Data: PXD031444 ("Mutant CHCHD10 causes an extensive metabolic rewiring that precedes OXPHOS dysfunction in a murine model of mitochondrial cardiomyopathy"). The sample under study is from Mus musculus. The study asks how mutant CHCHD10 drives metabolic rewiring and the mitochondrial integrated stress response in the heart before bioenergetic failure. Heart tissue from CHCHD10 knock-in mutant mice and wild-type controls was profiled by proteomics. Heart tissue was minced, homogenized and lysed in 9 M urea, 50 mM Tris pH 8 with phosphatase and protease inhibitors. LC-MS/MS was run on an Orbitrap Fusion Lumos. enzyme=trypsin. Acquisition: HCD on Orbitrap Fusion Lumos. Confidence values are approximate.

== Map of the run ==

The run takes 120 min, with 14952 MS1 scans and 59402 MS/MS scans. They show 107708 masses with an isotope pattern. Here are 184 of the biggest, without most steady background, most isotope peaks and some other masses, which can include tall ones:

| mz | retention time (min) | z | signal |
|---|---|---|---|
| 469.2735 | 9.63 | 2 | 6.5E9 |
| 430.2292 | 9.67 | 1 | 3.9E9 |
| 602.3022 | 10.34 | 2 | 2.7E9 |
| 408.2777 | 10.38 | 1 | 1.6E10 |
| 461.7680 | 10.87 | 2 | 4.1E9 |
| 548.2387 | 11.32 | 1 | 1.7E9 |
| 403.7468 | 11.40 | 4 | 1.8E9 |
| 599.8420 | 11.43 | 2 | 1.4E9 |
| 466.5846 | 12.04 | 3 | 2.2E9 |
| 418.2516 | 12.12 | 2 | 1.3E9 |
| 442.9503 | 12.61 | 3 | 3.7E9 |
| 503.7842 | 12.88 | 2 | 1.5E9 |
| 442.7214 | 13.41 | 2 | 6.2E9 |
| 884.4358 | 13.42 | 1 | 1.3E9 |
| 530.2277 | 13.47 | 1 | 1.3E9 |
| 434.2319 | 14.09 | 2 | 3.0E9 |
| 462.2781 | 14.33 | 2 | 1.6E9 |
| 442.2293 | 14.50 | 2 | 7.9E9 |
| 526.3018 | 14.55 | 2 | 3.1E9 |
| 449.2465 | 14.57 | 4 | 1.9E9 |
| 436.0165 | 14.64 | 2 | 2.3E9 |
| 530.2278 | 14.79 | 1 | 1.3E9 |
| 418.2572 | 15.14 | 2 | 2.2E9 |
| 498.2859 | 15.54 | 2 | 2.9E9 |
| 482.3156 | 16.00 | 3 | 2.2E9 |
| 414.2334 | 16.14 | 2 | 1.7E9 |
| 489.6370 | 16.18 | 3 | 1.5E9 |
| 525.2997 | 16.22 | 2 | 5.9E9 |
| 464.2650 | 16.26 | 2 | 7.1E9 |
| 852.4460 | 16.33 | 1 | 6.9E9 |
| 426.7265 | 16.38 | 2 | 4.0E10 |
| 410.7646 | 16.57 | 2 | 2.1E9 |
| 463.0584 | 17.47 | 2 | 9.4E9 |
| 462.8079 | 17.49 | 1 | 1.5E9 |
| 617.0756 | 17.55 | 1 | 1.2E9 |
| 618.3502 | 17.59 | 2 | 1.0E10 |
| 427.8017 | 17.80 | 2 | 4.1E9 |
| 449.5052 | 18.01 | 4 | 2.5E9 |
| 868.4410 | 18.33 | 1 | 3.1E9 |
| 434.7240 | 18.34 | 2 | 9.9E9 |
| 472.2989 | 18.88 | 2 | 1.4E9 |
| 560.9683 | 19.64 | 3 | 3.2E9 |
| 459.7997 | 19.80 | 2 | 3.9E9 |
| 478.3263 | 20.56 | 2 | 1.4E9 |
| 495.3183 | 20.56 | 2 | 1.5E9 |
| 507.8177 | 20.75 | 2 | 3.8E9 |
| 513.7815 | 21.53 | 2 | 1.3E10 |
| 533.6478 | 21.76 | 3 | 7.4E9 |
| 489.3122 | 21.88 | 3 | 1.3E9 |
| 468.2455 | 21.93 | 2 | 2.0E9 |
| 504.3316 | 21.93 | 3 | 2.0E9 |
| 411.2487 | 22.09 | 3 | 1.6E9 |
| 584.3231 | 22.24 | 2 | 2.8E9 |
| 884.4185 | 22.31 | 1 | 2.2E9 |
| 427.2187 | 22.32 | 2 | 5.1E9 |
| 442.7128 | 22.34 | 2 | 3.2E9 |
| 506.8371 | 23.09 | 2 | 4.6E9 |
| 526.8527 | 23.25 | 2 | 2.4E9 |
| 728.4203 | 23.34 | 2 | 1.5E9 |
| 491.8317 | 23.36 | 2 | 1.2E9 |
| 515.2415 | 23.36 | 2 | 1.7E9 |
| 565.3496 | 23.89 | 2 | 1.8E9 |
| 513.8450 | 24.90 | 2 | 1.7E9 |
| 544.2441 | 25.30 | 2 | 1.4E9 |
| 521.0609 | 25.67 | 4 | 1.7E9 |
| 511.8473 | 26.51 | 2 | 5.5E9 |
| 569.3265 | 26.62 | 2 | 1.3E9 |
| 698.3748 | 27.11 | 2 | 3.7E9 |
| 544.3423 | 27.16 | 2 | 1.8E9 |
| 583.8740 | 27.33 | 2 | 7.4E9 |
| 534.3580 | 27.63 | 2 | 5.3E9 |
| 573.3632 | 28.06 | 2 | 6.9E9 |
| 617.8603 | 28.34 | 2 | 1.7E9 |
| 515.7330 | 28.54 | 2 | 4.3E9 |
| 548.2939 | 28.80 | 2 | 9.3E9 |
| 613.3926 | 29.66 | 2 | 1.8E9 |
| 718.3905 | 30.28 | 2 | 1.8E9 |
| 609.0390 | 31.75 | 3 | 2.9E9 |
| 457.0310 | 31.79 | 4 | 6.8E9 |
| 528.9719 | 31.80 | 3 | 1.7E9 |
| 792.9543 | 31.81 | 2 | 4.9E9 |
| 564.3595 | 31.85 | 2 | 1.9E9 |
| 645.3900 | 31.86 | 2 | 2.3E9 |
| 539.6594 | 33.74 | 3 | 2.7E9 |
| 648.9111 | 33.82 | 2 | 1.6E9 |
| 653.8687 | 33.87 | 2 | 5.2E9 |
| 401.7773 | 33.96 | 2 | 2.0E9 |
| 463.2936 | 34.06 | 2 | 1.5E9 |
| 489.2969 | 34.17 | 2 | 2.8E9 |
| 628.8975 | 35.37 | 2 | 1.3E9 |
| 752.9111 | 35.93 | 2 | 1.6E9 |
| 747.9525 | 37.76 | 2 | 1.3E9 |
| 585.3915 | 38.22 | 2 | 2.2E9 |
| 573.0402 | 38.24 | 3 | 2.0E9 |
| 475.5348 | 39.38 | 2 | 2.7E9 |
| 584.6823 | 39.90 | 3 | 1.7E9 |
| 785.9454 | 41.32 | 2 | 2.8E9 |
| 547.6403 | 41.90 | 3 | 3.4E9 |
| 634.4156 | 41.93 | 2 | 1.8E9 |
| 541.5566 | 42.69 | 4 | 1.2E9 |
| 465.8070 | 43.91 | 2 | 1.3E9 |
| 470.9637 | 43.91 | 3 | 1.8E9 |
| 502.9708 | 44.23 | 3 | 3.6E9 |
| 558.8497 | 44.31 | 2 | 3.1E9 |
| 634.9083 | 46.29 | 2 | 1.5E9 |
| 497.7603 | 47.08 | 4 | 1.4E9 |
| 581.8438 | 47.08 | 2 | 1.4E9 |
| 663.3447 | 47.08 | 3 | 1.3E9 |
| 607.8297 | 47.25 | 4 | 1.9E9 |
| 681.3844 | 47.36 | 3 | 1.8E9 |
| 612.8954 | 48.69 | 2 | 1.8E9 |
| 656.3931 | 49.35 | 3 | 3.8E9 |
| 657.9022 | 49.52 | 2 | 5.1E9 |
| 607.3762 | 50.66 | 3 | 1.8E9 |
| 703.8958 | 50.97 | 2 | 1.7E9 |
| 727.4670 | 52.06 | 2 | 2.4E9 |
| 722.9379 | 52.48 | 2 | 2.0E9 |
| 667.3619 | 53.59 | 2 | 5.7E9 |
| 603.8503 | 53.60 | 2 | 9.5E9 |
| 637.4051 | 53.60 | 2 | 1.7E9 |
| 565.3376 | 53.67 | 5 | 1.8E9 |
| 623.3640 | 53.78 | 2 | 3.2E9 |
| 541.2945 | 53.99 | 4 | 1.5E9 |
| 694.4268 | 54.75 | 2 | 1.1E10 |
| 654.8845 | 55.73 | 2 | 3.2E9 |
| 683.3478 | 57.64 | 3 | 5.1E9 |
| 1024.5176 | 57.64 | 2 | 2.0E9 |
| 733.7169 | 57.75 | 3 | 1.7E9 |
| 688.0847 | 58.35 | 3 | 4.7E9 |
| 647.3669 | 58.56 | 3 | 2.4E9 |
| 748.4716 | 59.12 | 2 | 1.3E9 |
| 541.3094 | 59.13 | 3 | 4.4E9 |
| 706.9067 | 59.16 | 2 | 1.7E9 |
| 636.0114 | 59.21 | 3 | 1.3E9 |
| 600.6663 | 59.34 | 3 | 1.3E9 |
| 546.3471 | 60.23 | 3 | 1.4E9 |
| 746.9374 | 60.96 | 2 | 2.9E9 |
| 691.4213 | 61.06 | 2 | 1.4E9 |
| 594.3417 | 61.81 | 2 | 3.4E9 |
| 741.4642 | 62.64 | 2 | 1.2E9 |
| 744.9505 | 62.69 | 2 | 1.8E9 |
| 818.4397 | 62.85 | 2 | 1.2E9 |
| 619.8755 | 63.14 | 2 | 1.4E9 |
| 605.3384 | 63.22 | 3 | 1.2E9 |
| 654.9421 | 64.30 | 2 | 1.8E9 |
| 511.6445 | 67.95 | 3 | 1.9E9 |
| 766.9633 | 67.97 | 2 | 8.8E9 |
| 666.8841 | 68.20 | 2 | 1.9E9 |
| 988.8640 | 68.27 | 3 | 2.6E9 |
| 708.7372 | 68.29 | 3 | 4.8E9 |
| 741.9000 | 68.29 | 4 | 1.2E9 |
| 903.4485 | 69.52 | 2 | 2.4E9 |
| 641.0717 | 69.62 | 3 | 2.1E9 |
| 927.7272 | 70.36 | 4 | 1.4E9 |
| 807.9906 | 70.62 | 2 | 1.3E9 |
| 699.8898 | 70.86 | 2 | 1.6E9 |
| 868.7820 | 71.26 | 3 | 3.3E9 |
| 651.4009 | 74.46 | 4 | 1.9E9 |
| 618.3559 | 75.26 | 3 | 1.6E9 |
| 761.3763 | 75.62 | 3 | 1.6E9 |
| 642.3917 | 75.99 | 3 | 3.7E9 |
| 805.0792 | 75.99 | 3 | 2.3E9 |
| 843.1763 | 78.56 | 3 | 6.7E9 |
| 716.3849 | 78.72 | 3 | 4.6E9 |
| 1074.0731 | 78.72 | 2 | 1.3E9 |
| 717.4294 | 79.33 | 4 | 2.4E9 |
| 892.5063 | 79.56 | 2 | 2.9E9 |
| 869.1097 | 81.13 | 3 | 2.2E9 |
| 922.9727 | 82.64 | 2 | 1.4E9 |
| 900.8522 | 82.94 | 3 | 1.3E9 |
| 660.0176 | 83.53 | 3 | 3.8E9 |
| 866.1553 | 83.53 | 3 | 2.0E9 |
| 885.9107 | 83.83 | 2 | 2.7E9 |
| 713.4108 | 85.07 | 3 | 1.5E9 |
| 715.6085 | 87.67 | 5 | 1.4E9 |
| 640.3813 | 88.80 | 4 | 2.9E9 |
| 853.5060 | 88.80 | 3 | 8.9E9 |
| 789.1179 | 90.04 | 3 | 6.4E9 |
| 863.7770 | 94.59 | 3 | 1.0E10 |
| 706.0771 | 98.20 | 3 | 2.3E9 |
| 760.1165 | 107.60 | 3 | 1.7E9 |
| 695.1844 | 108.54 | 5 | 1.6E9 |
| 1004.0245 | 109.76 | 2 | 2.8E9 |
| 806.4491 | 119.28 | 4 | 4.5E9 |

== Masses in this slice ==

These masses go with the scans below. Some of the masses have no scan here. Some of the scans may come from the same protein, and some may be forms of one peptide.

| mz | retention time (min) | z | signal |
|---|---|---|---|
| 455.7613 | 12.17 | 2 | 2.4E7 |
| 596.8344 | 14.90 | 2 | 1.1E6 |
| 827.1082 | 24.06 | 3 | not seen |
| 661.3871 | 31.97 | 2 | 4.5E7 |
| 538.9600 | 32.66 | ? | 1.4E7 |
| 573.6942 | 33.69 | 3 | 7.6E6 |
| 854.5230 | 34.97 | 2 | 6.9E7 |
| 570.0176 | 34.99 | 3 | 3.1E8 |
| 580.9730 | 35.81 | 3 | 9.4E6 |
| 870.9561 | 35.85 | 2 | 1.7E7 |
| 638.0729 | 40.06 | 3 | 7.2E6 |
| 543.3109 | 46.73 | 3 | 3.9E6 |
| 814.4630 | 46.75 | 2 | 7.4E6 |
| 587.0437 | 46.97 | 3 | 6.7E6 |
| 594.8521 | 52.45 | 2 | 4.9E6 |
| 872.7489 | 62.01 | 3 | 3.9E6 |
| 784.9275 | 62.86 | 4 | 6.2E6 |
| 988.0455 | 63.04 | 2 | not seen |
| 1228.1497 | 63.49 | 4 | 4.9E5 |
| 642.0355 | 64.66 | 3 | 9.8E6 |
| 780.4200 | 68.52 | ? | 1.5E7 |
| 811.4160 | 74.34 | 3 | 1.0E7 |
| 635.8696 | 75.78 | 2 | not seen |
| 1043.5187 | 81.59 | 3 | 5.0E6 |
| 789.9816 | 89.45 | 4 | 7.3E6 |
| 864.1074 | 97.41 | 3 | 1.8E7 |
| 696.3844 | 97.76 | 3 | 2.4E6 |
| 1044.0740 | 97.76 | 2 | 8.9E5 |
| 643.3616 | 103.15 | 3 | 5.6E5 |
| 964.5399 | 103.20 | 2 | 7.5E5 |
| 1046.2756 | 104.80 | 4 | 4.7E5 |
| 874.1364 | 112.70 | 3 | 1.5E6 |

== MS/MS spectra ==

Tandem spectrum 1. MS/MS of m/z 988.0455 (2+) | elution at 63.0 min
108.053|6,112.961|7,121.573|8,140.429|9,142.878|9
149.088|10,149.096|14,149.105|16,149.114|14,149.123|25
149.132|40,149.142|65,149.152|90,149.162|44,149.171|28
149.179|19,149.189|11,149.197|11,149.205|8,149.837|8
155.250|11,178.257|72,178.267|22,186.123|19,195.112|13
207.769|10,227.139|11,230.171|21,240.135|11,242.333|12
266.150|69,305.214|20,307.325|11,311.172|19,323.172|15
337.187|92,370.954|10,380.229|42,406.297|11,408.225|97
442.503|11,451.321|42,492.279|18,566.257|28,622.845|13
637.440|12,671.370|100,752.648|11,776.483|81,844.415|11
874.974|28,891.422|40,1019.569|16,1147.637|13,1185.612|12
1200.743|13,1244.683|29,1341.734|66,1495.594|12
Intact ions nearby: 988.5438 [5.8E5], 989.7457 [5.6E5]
Peak identities: 451.32 is y1, 776.48 is y4, 1019.57 is y6, 1147.64 is y8, 1244.68 is y9, 622.85 is y9^2, 1341.73 is y10, 671.37 is y10^2, 874.97 is y15^2, 227.14 is b2, 492.28 is b5, 240.14 is internal PAA, 266.15 is internal PPA, 311.17 is internal PAAA, 323.17 is internal APPG, 337.19 is internal PPAA, 408.23 is internal PPAAA, 566.26 is internal PPGANE, 305.21 is cleaved tag
Proposed peptide: [Acetyl]-ALPPAAAPPGANEPLDK[TMTpro] (0.99)

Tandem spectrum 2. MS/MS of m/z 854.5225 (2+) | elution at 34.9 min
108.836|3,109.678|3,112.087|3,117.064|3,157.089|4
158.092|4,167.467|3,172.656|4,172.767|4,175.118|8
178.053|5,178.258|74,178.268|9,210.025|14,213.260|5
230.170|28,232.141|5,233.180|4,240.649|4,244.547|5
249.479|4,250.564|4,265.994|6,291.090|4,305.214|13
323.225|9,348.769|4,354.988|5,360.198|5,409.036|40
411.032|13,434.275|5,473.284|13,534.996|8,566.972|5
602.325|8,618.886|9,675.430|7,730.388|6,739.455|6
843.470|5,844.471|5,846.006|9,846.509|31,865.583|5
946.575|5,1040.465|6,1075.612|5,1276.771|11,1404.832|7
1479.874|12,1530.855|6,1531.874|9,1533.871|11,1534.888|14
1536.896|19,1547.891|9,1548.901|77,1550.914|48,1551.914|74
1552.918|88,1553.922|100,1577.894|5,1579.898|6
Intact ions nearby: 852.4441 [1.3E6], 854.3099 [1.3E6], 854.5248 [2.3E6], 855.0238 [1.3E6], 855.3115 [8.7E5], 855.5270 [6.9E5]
Peak identities: 175.12 is y1, 232.14 is y2, 360.20 is y3, 473.28 is y4, 602.33 is y5, 730.39 is y6, 843.47 is y7, 865.58 is b2, 158.09 is y1-17, 846.01 is precursor-17^2, 112.09 is Imm-R-17, 305.21 is cleaved tag, 844.47 is y7 M+1
Proposed peptide: [TMTpro]-QK[TMTpro]LQELQGR (0.90)

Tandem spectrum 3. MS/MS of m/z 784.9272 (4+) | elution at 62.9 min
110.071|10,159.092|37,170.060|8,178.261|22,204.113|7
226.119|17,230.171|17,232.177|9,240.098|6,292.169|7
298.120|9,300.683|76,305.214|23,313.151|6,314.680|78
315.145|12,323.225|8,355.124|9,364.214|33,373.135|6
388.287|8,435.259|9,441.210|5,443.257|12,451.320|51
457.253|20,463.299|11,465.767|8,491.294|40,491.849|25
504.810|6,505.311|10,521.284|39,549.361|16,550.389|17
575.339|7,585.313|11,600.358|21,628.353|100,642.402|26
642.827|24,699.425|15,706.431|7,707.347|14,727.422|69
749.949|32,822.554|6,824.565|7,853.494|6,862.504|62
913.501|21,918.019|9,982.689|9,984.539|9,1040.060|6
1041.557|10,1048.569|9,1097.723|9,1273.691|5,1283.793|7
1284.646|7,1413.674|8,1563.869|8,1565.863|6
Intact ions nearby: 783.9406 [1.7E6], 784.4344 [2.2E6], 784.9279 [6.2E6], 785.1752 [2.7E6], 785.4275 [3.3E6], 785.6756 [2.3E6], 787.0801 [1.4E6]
Peak identities: 451.32 is y1, 550.39 is y2, 982.69 is y3, 491.85 is y3^2, 1097.72 is y4, 549.36 is y4^2, 1283.79 is y5, 642.40 is y5^2, 706.43 is y6^2, 749.95 is y7^2, 862.50 is y9^2, 575.34 is y9^3, 984.54 is y11^2, 1048.57 is y12^2, 491.29 is b1, 628.35 is b2, 314.68 is b2^2, 727.42 is b3, 364.21 is b3^2, 913.50 is b4, 457.25 is b4^2, 1041.56 is b5, 521.28 is b5^2, 585.31 is b6^2, 1284.65 is b7, 642.83 is b7^2, 707.35 is b8^2, 853.49 is y9-18^2, 918.02 is y10-18^2, 1040.06 is y12-17^2, 463.30 is a1, 600.36 is a2, 699.43 is a3, 226.12 is internal PQ, 313.15 is internal PQS, 315.15 is internal WQ, 355.12 is internal QDE-18, 373.14 is internal QDE, 441.21 is internal PQSQ, 110.07 is Imm-H, 159.09 is Imm-W, 305.21 is cleaved tag
Proposed peptide: [TMTpro]-WHVWQQDEPQSQWDK[TMTpro]VK[TMTpro] (0.99)

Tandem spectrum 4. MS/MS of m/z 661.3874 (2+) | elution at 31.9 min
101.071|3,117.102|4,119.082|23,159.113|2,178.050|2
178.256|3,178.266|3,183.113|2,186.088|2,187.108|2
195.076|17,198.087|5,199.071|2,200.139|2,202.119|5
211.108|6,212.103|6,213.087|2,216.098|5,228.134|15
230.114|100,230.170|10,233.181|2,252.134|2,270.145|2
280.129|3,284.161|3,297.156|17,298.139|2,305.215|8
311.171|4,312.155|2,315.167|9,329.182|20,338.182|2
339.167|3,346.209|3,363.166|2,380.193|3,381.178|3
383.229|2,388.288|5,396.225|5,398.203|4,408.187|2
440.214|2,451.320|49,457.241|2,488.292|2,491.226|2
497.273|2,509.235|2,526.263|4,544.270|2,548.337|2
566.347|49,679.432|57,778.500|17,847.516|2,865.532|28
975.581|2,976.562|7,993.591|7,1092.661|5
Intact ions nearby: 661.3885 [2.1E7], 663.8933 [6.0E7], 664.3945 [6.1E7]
Peak identities: 451.32 is y1, 566.35 is y2, 679.43 is y3, 778.50 is y4, 865.53 is y5, 993.59 is y6, 1092.66 is y7, 230.11 is b2, 329.18 is b3, 457.24 is b4, 544.27 is b5, 548.34 is y2-18, 847.52 is y5-18, 975.58 is y6-18, 976.56 is y6-17, 488.29 is y6-18^2, 212.10 is b2-18, 213.09 is b2-17, 311.17 is b3-18, 312.16 is b3-17, 440.21 is b4-17, 526.26 is b5-18, 202.12 is a2, 159.11 is internal SV-28, 187.11 is internal SV, 198.09 is internal QS-18, 200.14 is internal QV-28, 216.10 is internal QS, 228.13 is internal QV, 297.16 is internal VQS-18, 315.17 is internal VQS, 101.07 is Imm-Q, 305.22 is cleaved tag
Proposed peptide: TQVQSVIDK[TMTpro] (0.99)

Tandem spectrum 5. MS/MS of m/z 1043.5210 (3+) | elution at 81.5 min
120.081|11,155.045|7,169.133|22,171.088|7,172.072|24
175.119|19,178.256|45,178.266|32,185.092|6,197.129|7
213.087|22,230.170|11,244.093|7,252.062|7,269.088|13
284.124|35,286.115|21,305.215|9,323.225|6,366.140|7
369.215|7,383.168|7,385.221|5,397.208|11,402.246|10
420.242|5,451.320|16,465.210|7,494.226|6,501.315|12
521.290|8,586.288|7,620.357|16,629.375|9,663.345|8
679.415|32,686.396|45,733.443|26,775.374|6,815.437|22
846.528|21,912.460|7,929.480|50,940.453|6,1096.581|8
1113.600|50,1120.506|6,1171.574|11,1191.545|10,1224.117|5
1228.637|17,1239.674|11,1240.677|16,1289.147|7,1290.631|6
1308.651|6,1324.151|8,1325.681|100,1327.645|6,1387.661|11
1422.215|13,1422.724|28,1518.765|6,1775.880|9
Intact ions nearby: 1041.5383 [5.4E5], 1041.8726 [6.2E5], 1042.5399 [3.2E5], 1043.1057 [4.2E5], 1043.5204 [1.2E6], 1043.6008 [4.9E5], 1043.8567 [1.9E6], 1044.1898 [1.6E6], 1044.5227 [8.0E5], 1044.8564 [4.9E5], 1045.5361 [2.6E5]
Peak identities: 175.12 is y1, 402.25 is y3, 501.32 is y4, 629.38 is y5, 686.40 is y6, 815.44 is y7, 929.48 is y8, 1113.60 is y10, 1228.64 is y11, 1325.68 is y12, 663.35 is y12^2, 1224.12 is y21^2, 1324.15 is y23^2, 1422.22 is y25^2, 172.07 is b2, 286.12 is b3, 383.17 is b4, 1327.65 is b12, 385.22 is y3-17, 912.46 is y8-17, 1096.58 is y10-17, 1308.65 is y12-17, 155.05 is b2-17, 269.09 is b3-17, 366.14 is b4-17, 465.21 is b5-17, 169.13 is internal PV-28, 185.09 is internal PD-28, 197.13 is internal PV, 213.09 is internal PD, 244.09 is internal EN, 284.12 is internal PDA, 397.21 is internal PVAE, 120.08 is Imm-F, 1422.72 is y25^2 M+1
Proposed peptide: NGNPVAENFRVEEFSLPDALNEGQVQVR (0.99)

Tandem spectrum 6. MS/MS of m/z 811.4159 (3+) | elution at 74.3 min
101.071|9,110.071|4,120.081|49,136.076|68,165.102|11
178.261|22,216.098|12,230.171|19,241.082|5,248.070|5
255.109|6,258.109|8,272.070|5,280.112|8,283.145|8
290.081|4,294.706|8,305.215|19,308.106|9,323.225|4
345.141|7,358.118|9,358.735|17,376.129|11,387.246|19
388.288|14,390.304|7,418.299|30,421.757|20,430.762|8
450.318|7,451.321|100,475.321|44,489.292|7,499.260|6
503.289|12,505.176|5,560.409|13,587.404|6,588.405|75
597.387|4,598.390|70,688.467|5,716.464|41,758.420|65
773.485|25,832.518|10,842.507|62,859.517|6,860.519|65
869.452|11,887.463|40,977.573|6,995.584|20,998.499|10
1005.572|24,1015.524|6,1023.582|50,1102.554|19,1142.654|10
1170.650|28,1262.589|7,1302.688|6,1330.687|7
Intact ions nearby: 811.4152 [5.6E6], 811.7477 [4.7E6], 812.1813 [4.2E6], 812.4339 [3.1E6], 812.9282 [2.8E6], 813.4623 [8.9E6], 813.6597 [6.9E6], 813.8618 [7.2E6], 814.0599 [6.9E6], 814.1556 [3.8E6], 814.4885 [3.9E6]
Peak identities: 451.32 is y1, 598.39 is y2, 758.42 is y3, 887.46 is y4, 1015.52 is y5, 1102.55 is y6, 1262.59 is y7, 418.30 is b1, 475.32 is b2, 588.41 is b3, 716.46 is b4, 773.49 is b5, 860.52 is b6, 1023.58 is b7, 1170.65 is b8, 1330.69 is b9, 869.45 is y4-18, 998.50 is y5-17, 499.26 is y5-18^2, 842.51 is b6-18, 1005.57 is b7-18, 390.30 is a1, 560.41 is a3, 688.47 is a4, 832.52 is a6, 995.58 is a7, 1142.65 is a8, 1302.69 is a9, 216.10 is internal SQ, 248.07 is internal C[Carbamidomethyl]S, 258.11 is internal QE, 272.07 is internal EC[Carbamidomethyl]-18, 280.11 is internal FC[Carbamidomethyl]-28, 290.08 is internal EC[Carbamidomethyl], 308.11 is internal FC[Carbamidomethyl], 345.14 is internal SQE, 358.12 is internal C[Carbamidomethyl]SQ-18, 376.13 is internal C[Carbamidomethyl]SQ, 101.07 is Imm-Q, 120.08 is Imm-F, 136.08 is Imm-Y, 305.22 is cleaved tag
Proposed peptide: [TMTpro]-LGIQGSYFC[Carbamidomethyl]SQEC[Carbamidomethyl]FK[TMTpro] (0.99)

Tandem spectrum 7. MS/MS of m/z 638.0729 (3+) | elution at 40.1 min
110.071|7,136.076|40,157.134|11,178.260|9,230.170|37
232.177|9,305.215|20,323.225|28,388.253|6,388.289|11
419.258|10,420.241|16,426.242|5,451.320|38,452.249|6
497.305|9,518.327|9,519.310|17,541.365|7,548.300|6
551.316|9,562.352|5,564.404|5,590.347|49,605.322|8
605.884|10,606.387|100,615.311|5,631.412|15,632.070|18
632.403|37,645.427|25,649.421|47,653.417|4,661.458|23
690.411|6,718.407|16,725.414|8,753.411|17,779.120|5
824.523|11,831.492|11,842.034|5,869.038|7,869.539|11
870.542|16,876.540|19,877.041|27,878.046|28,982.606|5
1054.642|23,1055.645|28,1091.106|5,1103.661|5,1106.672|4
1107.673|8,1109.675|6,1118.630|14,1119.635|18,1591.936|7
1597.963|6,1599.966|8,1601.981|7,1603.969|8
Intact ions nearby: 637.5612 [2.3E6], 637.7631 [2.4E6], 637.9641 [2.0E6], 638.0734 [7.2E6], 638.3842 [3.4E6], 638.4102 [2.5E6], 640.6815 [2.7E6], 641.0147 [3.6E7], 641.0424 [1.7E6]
Peak identities: 451.32 is y1, 649.42 is y3, 541.37 is y4^2, 419.26 is b1, 548.30 is b2, 605.32 is b3, 718.41 is b4, 831.49 is b5, 632.40 is b6^2, 631.41 is y3-18, 690.41 is a4, 632.07 is precursor-18^3, 305.22 is cleaved tag
Proposed peptide: [TMTpro]-NEGIIK[TMTpro]PTK[TMTpro] (0.99)

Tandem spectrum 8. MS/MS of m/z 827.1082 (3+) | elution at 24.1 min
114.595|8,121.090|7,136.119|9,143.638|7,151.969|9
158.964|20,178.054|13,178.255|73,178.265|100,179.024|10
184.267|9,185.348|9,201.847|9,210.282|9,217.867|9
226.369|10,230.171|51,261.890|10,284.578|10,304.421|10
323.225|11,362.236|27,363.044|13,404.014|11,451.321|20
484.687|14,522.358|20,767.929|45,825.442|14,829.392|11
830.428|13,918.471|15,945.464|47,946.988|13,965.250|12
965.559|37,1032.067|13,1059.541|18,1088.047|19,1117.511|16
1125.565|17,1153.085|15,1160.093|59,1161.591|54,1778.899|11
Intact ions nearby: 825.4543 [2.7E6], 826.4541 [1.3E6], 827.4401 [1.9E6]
Peak identities: 451.32 is y1, 522.36 is y2, 965.56 is y7, 767.93 is y12^2, 825.44 is y13^2, 1778.90 is y14, 918.47 is y15^2, 946.99 is y16^2, 1059.54 is y18^2, 362.24 is b1, 830.43 is b6, 945.46 is b7, 1117.51 is b9
Proposed peptide: [TMTpro]-GPQGGEDGDRLQPSSTAAK[TMTpro] (0.99)

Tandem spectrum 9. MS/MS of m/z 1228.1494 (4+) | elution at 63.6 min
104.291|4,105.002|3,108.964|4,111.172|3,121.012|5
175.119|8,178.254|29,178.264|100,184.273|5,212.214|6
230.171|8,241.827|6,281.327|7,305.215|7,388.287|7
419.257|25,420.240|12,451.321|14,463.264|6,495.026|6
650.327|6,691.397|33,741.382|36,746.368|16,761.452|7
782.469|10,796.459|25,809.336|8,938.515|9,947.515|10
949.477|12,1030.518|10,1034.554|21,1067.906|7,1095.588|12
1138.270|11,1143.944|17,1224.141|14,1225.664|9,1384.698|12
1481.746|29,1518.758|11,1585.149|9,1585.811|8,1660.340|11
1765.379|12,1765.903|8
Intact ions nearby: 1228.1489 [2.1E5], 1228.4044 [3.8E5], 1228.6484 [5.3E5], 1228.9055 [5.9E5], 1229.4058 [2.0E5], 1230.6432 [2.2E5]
Peak identities: 175.12 is y1, 1030.52 is y8, 1384.70 is y12, 1481.75 is y13, 741.38 is y13^2, 420.24 is b1, 650.33 is b3, 949.48 is b6, 691.40 is b7^2, 796.46 is b9^2, 305.22 is cleaved tag
Proposed peptide: [TMTpro]-DTELGEK[TMTpro]PLPADASEQGRPSTAIQVTQPPASVLEQEQVER (0.60) / none of these (0.40)

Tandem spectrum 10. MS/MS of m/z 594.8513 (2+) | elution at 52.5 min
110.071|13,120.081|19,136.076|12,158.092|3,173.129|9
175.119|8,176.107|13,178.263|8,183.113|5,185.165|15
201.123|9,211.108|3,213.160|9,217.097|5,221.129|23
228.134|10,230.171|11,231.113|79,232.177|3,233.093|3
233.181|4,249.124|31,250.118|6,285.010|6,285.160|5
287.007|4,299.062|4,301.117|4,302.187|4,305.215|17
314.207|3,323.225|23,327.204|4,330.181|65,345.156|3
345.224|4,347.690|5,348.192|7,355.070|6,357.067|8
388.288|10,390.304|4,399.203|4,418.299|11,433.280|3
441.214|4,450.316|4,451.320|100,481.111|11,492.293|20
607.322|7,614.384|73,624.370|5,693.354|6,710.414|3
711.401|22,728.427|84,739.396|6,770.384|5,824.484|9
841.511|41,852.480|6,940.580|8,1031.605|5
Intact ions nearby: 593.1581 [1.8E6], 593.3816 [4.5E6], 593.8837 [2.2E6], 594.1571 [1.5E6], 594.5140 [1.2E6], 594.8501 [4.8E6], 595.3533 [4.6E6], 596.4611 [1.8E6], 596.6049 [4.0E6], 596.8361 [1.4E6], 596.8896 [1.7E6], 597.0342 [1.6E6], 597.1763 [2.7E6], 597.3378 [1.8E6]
Peak identities: 451.32 is y1, 614.38 is y2, 728.43 is y3, 841.51 is y4, 940.58 is y5, 249.12 is b2, 348.19 is b3, 710.41 is y3-18, 711.40 is y3-17, 824.48 is y4-17, 231.11 is b2-18, 330.18 is b3-18, 221.13 is a2, 173.13 is internal TV-28, 183.11 is internal TV-18, 185.17 is internal VL-28, 201.12 is internal TV, 213.16 is internal VL, 228.13 is internal LN, 314.21 is internal TVL, 327.20 is internal VLN, 120.08 is Imm-F, 136.08 is Imm-Y, 305.22 is cleaved tag
Proposed peptide: FTVLNYK[TMTpro] (0.98)

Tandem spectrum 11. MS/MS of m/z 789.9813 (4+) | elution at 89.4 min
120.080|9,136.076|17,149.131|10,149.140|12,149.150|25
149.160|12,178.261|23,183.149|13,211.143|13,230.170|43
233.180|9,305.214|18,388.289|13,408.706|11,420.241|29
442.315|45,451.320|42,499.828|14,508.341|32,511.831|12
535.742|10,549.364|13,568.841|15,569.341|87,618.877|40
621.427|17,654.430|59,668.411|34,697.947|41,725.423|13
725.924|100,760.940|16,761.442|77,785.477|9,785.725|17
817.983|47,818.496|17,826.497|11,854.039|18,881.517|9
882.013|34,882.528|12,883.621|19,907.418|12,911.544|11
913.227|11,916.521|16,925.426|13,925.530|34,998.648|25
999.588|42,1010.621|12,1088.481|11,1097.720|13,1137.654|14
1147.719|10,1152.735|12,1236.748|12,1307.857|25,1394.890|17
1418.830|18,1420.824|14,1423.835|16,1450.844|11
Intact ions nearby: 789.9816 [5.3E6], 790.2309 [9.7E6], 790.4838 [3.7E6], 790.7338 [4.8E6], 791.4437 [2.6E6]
Peak identities: 451.32 is y1, 883.62 is y2, 442.32 is y2^2, 998.65 is y3, 499.83 is y3^2, 1097.72 is y4, 549.36 is y4^2, 1307.86 is y6, 654.43 is y6^2, 1394.89 is y7, 697.95 is y7^2, 854.04 is y10^2, 911.54 is y11^2, 1010.62 is y13^2, 913.23 is y17^3, 420.24 is b1, 511.83 is b4^2, 569.34 is b5^2, 1236.75 is b6, 618.88 is b6^2, 668.41 is b7^2, 1450.84 is b8, 725.92 is b8^2, 761.44 is b9^2, 817.98 is b10^2, 882.01 is b11^2, 925.53 is b12^2, 916.52 is b12-18^2, 785.48 is precursor-18^4, 785.73 is precursor-17^4, 183.15 is internal PL-28, 211.14 is internal PL, 305.21 is cleaved tag
Proposed peptide: [TMTpro]-DGLK[TMTpro]DVVDALQSPLVDK[TMTpro]K[TMTpro] (0.99)

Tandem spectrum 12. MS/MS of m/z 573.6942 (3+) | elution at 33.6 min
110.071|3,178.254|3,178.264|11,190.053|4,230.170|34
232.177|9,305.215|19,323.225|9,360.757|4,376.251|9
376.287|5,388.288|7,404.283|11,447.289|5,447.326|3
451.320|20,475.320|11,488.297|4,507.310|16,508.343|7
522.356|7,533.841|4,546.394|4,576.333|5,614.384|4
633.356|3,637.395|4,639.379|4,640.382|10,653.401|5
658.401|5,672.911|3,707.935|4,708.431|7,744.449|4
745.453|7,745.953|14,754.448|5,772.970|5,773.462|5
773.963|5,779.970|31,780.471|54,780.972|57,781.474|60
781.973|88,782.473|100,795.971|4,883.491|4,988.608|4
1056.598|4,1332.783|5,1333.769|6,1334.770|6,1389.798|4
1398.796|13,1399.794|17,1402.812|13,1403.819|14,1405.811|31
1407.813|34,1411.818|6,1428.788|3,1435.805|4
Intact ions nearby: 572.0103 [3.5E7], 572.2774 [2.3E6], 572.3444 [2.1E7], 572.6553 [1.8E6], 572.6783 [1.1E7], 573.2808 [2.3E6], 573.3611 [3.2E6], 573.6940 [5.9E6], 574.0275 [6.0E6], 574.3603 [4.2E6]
Peak identities: 451.32 is y1, 522.36 is y2, 653.40 is y3, 754.45 is y4, 883.49 is y5, 658.40 is y6^2, 404.28 is b1, 533.84 is b4^2, 376.29 is a1, 305.22 is cleaved tag
Proposed peptide: [TMTpro]-VK[TMTpro]ETMAK[TMTpro] (0.90)

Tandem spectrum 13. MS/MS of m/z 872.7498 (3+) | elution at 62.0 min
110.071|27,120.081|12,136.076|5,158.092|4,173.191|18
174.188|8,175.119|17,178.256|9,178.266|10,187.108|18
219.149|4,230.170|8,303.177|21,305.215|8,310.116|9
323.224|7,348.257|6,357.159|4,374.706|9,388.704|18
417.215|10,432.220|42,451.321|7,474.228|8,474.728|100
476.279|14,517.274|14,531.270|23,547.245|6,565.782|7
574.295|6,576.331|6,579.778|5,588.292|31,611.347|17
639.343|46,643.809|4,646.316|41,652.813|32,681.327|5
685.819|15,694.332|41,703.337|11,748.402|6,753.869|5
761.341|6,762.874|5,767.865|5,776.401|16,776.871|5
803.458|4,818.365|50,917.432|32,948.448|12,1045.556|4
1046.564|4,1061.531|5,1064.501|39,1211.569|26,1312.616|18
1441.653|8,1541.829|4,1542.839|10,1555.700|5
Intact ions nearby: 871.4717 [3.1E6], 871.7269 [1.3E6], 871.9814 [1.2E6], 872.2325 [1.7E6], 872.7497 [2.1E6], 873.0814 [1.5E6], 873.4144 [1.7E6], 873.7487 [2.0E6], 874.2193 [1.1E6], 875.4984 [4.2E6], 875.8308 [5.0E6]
Peak identities: 175.12 is y1, 303.18 is y3, 432.22 is y4, 547.25 is y5, 646.32 is y6, 761.34 is y7, 818.37 is y8, 917.43 is y9, 1064.50 is y10, 1211.57 is y11, 1312.62 is y12, 1441.65 is y13, 1555.70 is y14, 476.28 is b2, 639.34 is b3, 776.40 is b4, 388.70 is b4^2, 417.22 is b5^2, 948.45 is b6, 474.73 is b6^2, 1061.53 is b7, 531.27 is b7^2, 588.29 is b8^2, 652.81 is b9^2, 703.34 is b10^2, 776.87 is b11^2, 158.09 is y1-17, 579.78 is b8-17^2, 643.81 is b9-18^2, 694.33 is b10-18^2, 767.87 is b11-18^2, 611.35 is a3, 748.40 is a4, 310.12 is internal HGD, 110.07 is Imm-H, 120.08 is Imm-F, 136.08 is Imm-Y, 305.22 is cleaved tag
Proposed peptide: [TMTpro]-NGYHGDLNETFFVGDVDEGAR (0.99)

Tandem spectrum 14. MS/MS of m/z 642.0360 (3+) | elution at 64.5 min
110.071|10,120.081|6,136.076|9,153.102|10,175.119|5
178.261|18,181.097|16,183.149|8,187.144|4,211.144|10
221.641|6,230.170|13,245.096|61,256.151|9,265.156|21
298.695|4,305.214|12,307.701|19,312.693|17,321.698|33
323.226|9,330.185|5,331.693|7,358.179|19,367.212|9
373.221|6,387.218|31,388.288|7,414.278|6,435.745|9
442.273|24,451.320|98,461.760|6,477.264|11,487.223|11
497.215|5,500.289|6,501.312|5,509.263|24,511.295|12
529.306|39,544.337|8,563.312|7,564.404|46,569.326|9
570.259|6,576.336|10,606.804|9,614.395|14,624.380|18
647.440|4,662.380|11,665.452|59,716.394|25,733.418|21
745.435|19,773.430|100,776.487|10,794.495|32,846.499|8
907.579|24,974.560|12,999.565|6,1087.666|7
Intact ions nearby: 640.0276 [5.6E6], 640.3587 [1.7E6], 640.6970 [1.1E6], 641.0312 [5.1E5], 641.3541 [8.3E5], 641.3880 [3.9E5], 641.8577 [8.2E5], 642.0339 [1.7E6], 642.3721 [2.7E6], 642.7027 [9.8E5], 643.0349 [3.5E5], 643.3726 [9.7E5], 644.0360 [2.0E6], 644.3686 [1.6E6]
Peak identities: 451.32 is y1, 564.40 is y2, 665.45 is y3, 794.50 is y4, 907.58 is y5, 576.34 is y7^2, 442.27 is b1, 221.64 is b1^2, 529.31 is b2, 265.16 is b2^2, 321.70 is b3^2, 773.43 is b4, 387.22 is b4^2, 435.75 is b5^2, 509.26 is b6^2, 647.44 is y3-18, 776.49 is y4-18, 1087.67 is y7-64, 544.34 is y7-64^2, 511.30 is b2-18, 256.15 is b2-18^2, 624.38 is b3-18, 312.69 is b3-18^2, 414.28 is a1, 501.31 is a2, 614.40 is a3, 745.44 is a4, 245.10 is internal PM[Oxidation], 358.18 is internal PM[Oxidation]L, 487.22 is internal PM[Oxidation]LE, 110.07 is Imm-H, 305.21 is cleaved tag
Proposed peptide: [TMTpro]-HSLMPM[Oxidation]LETLK[TMTpro] (0.99)

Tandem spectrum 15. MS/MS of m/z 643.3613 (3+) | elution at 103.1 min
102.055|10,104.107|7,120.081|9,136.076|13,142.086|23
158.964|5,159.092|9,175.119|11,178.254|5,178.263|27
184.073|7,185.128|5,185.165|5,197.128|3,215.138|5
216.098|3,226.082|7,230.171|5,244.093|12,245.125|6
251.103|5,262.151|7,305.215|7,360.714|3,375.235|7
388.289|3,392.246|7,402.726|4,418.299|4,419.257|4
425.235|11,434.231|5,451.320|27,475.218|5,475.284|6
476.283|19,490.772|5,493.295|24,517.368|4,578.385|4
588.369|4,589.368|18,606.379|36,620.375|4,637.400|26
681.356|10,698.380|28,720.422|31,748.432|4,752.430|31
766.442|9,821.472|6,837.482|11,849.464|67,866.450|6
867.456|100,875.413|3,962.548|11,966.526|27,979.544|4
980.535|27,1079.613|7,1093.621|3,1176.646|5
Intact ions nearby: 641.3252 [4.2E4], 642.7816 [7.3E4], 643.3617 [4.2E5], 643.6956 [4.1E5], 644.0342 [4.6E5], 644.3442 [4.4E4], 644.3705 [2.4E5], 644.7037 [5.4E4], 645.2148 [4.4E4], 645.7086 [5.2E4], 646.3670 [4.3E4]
Peak identities: 175.12 is y1, 262.15 is y2, 375.24 is y3, 476.28 is y4, 589.37 is y5, 752.43 is y6, 867.46 is y7, 434.23 is y7^2, 966.53 is y8, 1079.61 is y9, 392.25 is b1, 493.30 is b2, 606.38 is b3, 720.42 is b4, 849.46 is b5, 962.55 is b6, 1176.65 is b8, 245.13 is y2-17, 475.28 is b2-18, 588.37 is b3-18, 578.39 is a3, 821.47 is a5, 197.13 is internal TL-18, 215.14 is internal TL, 216.10 is internal NE-28, 226.08 is internal NE-18, 244.09 is internal NE, 102.06 is Imm-E, 136.08 is Imm-Y, 305.22 is cleaved tag
Proposed peptide: [TMTpro]-STLNELVDYITISR (0.99)

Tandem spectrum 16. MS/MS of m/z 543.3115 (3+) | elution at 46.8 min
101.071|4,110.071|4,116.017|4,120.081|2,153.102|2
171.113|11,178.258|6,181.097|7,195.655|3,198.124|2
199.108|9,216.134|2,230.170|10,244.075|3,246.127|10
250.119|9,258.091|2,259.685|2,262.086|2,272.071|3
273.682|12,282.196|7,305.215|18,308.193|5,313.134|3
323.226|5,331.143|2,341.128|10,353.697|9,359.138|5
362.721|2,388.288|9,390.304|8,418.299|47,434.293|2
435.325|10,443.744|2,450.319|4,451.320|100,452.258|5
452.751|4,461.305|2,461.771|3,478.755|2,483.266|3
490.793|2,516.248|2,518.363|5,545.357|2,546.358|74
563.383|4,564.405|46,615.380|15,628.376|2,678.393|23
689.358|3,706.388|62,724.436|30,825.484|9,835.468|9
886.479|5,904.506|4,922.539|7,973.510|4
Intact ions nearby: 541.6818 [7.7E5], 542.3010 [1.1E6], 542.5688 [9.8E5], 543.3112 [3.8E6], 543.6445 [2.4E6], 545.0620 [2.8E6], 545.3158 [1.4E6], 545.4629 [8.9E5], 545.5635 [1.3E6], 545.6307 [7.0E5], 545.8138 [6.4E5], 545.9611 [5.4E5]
Peak identities: 451.32 is y1, 564.41 is y2, 724.44 is y3, 362.72 is y3^2, 825.48 is y4, 922.54 is y5, 461.77 is y5^2, 418.30 is b1, 546.36 is b2, 706.39 is b3, 434.29 is y1-17, 689.36 is b3-17, 886.48 is b5-18, 390.30 is a1, 518.36 is a2, 678.39 is a3, 171.11 is internal PT-28, 181.10 is internal PT-18, 199.11 is internal PT, 244.08 is internal TC[Carbamidomethyl]-18, 258.09 is internal C[Carbamidomethyl]P, 262.09 is internal TC[Carbamidomethyl], 341.13 is internal C[Carbamidomethyl]PT-18, 359.14 is internal C[Carbamidomethyl]PT, 101.07 is Imm-Q, 305.22 is cleaved tag
Proposed peptide: [TMTpro]-LQC[Carbamidomethyl]PTC[Carbamidomethyl]IK[TMTpro] (0.99)

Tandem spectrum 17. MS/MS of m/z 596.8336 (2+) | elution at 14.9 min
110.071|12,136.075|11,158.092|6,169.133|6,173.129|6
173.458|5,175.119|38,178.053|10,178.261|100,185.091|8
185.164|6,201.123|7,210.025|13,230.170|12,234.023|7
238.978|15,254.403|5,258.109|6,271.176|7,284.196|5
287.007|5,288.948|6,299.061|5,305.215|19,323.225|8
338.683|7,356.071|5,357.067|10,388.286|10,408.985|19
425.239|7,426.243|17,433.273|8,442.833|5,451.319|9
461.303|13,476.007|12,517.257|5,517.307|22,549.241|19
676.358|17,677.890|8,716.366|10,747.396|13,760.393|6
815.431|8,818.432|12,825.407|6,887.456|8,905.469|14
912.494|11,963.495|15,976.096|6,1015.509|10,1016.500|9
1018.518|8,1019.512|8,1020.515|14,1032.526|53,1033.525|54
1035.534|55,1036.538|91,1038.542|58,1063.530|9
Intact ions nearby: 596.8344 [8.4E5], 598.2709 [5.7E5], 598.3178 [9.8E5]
Peak identities: 175.12 is y1, 517.31 is y5, 760.39 is y7, 433.27 is b1, 676.36 is b3, 747.40 is b4, 818.43 is b5, 905.47 is b6, 158.09 is y1-17, 271.18 is y2-17, 887.46 is b6-18, 305.22 is cleaved tag
Proposed peptide: [TMTpro]-QNEAASIR (0.90)

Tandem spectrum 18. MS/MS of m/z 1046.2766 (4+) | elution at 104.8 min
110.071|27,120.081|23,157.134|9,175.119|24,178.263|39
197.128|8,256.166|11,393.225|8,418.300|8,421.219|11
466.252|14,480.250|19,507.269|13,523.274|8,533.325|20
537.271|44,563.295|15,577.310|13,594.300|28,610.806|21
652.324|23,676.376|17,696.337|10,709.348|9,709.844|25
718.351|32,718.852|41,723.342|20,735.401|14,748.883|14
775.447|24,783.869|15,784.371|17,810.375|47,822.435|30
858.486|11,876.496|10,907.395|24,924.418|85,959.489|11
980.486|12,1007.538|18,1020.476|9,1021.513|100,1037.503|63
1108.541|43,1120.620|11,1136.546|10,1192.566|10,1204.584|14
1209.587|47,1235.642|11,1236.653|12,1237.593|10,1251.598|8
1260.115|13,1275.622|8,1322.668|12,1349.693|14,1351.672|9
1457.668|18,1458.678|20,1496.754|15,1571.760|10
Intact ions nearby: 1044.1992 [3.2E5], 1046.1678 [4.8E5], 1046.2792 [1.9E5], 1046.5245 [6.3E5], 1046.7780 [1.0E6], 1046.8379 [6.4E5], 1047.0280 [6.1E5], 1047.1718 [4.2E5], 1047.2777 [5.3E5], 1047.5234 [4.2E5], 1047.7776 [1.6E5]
Peak identities: none
Proposed peptide: no confident match

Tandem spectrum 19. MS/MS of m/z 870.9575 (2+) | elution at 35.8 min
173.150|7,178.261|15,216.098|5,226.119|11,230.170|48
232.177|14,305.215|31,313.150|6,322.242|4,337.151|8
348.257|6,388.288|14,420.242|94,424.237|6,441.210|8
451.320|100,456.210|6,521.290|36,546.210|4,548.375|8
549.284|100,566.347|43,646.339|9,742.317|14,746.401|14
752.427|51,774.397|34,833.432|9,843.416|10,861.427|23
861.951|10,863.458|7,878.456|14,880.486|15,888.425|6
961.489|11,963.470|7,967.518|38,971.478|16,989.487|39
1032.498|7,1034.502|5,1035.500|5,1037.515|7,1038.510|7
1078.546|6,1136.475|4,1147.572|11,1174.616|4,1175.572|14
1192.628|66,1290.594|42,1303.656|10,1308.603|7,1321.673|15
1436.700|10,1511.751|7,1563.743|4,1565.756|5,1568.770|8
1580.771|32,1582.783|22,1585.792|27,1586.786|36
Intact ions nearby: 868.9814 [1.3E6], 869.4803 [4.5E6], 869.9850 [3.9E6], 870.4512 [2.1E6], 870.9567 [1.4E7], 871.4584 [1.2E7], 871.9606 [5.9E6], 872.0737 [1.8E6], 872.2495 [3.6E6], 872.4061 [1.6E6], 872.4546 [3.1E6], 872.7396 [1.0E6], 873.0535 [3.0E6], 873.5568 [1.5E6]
Peak identities: 451.32 is y1, 566.35 is y2, 752.43 is y3, 880.49 is y4, 967.52 is y5, 1192.63 is y7, 1321.67 is y8, 420.24 is b1, 549.28 is b2, 646.34 is b3, 774.40 is b4, 861.43 is b5, 989.49 is b6, 1175.57 is b7, 1290.59 is b8, 863.46 is y4-17, 1078.55 is y6-17, 1174.62 is y7-18, 1303.66 is y8-18, 843.42 is b5-18, 971.48 is b6-18, 521.29 is a2, 746.40 is a4, 833.43 is a5, 961.49 is a6, 1147.57 is a7, 861.95 is precursor-18^2, 216.10 is internal QS, 226.12 is internal PQ, 313.15 is internal PQS, 441.21 is internal PQSQ, 742.32 is internal PQSQWD, 305.22 is cleaved tag
Proposed peptide: [TMTpro]-DEPQSQWDK[TMTpro] (0.99)

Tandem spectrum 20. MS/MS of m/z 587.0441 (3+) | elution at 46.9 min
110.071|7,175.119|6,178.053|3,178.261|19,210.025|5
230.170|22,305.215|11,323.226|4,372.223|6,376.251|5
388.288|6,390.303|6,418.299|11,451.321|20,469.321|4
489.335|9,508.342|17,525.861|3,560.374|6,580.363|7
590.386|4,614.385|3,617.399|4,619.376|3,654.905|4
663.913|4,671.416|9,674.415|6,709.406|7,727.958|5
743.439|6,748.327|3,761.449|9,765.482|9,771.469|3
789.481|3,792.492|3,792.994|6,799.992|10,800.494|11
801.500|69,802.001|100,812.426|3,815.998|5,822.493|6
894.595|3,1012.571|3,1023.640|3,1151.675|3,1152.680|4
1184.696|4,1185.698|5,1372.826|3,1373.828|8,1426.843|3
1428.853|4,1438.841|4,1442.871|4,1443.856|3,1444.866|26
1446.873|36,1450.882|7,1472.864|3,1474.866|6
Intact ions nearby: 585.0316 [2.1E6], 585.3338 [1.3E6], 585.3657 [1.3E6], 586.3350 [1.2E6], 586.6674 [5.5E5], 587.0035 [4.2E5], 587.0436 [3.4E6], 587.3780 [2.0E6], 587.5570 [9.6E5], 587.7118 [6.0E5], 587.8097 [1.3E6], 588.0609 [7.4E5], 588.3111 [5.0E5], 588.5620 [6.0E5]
Peak identities: 451.32 is y1, 580.36 is y2, 709.41 is y3, 822.49 is y4, 671.42 is y6^2, 418.30 is b1, 469.32 is b3^2, 525.86 is b4^2, 590.39 is b5^2, 654.91 is b6^2, 390.30 is a1, 305.22 is cleaved tag
Proposed peptide: [TMTpro]-ISK[TMTpro]LEEK[TMTpro] (0.90)

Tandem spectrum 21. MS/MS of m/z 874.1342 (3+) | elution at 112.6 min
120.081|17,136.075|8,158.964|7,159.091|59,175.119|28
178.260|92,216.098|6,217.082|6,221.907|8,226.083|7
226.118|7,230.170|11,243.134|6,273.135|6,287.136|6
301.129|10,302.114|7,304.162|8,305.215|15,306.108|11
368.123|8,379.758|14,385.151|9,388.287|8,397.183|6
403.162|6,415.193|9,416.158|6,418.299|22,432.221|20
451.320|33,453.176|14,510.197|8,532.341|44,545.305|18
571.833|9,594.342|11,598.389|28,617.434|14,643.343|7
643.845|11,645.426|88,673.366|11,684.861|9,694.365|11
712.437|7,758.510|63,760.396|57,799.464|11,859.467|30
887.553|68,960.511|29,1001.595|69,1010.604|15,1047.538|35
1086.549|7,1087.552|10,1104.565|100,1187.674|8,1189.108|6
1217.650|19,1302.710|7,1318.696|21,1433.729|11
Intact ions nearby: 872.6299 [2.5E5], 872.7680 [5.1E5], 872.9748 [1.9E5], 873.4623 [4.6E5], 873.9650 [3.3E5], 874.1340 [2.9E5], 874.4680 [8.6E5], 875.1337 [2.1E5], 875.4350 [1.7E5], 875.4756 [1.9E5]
Peak identities: 175.12 is y1, 304.16 is y2, 432.22 is y3, 545.31 is y4, 673.37 is y5, 760.40 is y6, 859.47 is y7, 960.51 is y8, 1047.54 is y9, 1104.57 is y10, 1217.65 is y11, 1318.70 is y12, 1433.73 is y13, 418.30 is b1, 532.34 is b2, 645.43 is b3, 758.51 is b4, 887.55 is b5, 1001.60 is b6, 1187.67 is b7, 1302.71 is b8, 287.14 is y2-17, 415.19 is y3-17, 1086.55 is y10-18, 617.43 is a3, 216.10 is internal SQ, 217.08 is internal DT, 243.13 is internal LE, 273.14 is internal NW-28, 301.13 is internal NW, 302.11 is internal WD, 385.15 is internal WDT-18, 403.16 is internal WDT, 416.16 is internal NWD, 159.09 is Imm-W, 305.22 is cleaved tag
Proposed peptide: [TMTpro]-LNLLENWDTLGSTVSQLQER (0.99)

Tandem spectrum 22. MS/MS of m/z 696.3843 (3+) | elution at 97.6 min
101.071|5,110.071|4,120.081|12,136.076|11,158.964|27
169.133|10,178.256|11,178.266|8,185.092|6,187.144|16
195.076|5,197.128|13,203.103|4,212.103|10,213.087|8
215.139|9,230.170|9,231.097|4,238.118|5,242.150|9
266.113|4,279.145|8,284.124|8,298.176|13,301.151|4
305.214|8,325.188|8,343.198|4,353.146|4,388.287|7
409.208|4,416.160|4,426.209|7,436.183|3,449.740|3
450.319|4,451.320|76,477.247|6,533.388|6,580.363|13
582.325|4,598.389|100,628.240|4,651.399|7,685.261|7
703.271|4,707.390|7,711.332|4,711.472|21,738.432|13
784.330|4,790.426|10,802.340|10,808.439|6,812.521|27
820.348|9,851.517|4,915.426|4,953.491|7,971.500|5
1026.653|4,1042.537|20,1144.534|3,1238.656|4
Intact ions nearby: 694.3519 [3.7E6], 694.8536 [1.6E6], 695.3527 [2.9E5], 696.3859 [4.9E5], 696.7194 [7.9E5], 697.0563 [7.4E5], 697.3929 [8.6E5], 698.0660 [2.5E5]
Peak identities: 451.32 is y1, 598.39 is y2, 711.47 is y3, 812.52 is y4, 1026.65 is y6, 231.10 is b2, 820.35 is b8, 213.09 is b2-18, 284.12 is b3-18, 703.27 is b7-18, 802.34 is b8-18, 915.43 is b9-18, 1144.53 is b11-18, 203.10 is a2, 187.14 is internal TL-28, 197.13 is internal TL-18, 215.14 is internal TL, 242.15 is internal LQ, 325.19 is internal LQT-18, 343.20 is internal LQT, 101.07 is Imm-Q, 120.08 is Imm-F, 305.21 is cleaved tag
Proposed peptide: ETAC[Carbamidomethyl]TTGVLQTLTLFK[TMTpro] (0.90)

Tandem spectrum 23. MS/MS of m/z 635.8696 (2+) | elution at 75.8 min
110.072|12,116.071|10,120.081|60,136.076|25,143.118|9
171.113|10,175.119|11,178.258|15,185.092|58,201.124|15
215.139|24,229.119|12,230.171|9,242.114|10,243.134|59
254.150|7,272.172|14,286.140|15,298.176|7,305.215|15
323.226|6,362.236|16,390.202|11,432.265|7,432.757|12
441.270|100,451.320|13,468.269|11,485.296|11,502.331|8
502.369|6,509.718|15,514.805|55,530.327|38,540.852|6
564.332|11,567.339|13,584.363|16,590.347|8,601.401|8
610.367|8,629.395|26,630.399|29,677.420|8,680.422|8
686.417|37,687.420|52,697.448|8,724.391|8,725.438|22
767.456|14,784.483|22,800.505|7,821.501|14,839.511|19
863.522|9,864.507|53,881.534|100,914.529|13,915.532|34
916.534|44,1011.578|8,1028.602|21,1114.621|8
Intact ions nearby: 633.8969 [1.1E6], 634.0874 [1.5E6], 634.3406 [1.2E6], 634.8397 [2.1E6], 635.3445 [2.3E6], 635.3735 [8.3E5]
Peak identities: none
Proposed peptide: unknown

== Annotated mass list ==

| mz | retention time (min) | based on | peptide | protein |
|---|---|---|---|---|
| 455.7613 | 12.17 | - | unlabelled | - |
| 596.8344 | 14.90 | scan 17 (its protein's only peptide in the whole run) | [TMTpro]-QNEAASIR | Gbp3 (rests on one peptide) |
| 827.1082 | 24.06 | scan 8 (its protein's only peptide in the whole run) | [TMTpro]-GPQGGEDGDRLQPSSTAAK[TMTpro] | Mmab (rests on one peptide) |
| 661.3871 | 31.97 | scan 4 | TQVQSVIDK[TMTpro] | Apoa1 |
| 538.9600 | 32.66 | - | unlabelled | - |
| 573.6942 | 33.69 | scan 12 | [TMTpro]-VK[TMTpro]ETMAK[TMTpro] | Ptgr2 |
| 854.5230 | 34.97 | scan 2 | [TMTpro]-QK[TMTpro]LQELQGR | Apoa1 |
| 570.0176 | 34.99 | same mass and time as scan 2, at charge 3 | [TMTpro]-QK[TMTpro]LQELQGR | Apoa1 |
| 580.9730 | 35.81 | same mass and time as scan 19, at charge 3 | [TMTpro]-DEPQSQWDK[TMTpro] | Apoa1 |
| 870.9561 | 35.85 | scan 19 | [TMTpro]-DEPQSQWDK[TMTpro] | Apoa1 |
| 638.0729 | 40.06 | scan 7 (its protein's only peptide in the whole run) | [TMTpro]-NEGIIK[TMTpro]PTK[TMTpro] | Cdh5 (rests on one peptide) |
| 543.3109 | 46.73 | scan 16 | [TMTpro]-LQC[Carbamidomethyl]PTC[Carbamidomethyl]IK[TMTpro] | Metap1 |
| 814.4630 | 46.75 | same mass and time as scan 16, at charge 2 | [TMTpro]-LQC[Carbamidomethyl]PTC[Carbamidomethyl]IK[TMTpro] | Metap1 |
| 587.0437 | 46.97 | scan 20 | [TMTpro]-ISK[TMTpro]LEEK[TMTpro] | Map1a |
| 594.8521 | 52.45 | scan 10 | FTVLNYK[TMTpro] | Ptgr2 |
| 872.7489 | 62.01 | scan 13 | [TMTpro]-NGYHGDLNETFFVGDVDEGAR | Metap1 |
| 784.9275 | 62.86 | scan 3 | [TMTpro]-WHVWQQDEPQSQWDK[TMTpro]VK[TMTpro] | Apoa1 |
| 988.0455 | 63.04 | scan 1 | [Acetyl]-ALPPAAAPPGANEPLDK[TMTpro] | Eif4e3 |
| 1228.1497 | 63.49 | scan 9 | [TMTpro]-DTELGEK[TMTpro]PLPADASEQGRPSTAIQVTQPPASVLEQEQVER (uncertain) | Map1a, if the peptide is right |
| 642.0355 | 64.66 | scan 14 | [TMTpro]-HSLMPM[Oxidation]LETLK[TMTpro] | Apoa1 |
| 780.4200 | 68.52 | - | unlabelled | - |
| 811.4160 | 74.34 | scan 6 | [TMTpro]-LGIQGSYFC[Carbamidomethyl]SQEC[Carbamidomethyl]FK[TMTpro] | Metap1 |
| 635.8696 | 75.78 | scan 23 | unlabelled | - |
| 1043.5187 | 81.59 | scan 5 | NGNPVAENFRVEEFSLPDALNEGQVQVR | Ptgr2 |
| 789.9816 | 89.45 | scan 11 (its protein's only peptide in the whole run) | [TMTpro]-DGLK[TMTpro]DVVDALQSPLVDK[TMTpro]K[TMTpro] | Acot1 (rests on one peptide) |
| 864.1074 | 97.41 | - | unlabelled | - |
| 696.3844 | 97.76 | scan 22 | ETAC[Carbamidomethyl]TTGVLQTLTLFK[TMTpro] | Dnpep |
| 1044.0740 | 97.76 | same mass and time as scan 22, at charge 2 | ETAC[Carbamidomethyl]TTGVLQTLTLFK[TMTpro] | Dnpep |
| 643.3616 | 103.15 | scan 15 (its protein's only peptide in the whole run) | [TMTpro]-STLNELVDYITISR | Ppp2r5e (rests on one peptide) |
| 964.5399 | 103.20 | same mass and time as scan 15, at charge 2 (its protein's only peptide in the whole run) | [TMTpro]-STLNELVDYITISR | Ppp2r5e (rests on one peptide) |
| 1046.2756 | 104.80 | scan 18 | unlabelled | - |
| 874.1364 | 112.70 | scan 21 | [TMTpro]-LNLLENWDTLGSTVSQLQER | Apoa1 |

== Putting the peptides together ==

- Scans 2, 3, 4, 14, 19 and 21: 6 peptides of Apolipoprotein A-I (Apoa1, Q00623). These scans cover residues 19-35, 67-86, 155-163 and 237-256 of its 264 residues.
- Scans 5, 10 and 12: 3 peptides of Prostaglandin reductase 2 (Ptgr2, Q8VDQ1). These scans cover residues 15-42, 287-293 and 314-320 of its 351 residues.
- Scans 6, 13 and 16: 3 peptides of Methionine aminopeptidase 1 (Metap1, Q8BP48). These scans cover residues 20-42 and 226-246 of its 386 residues.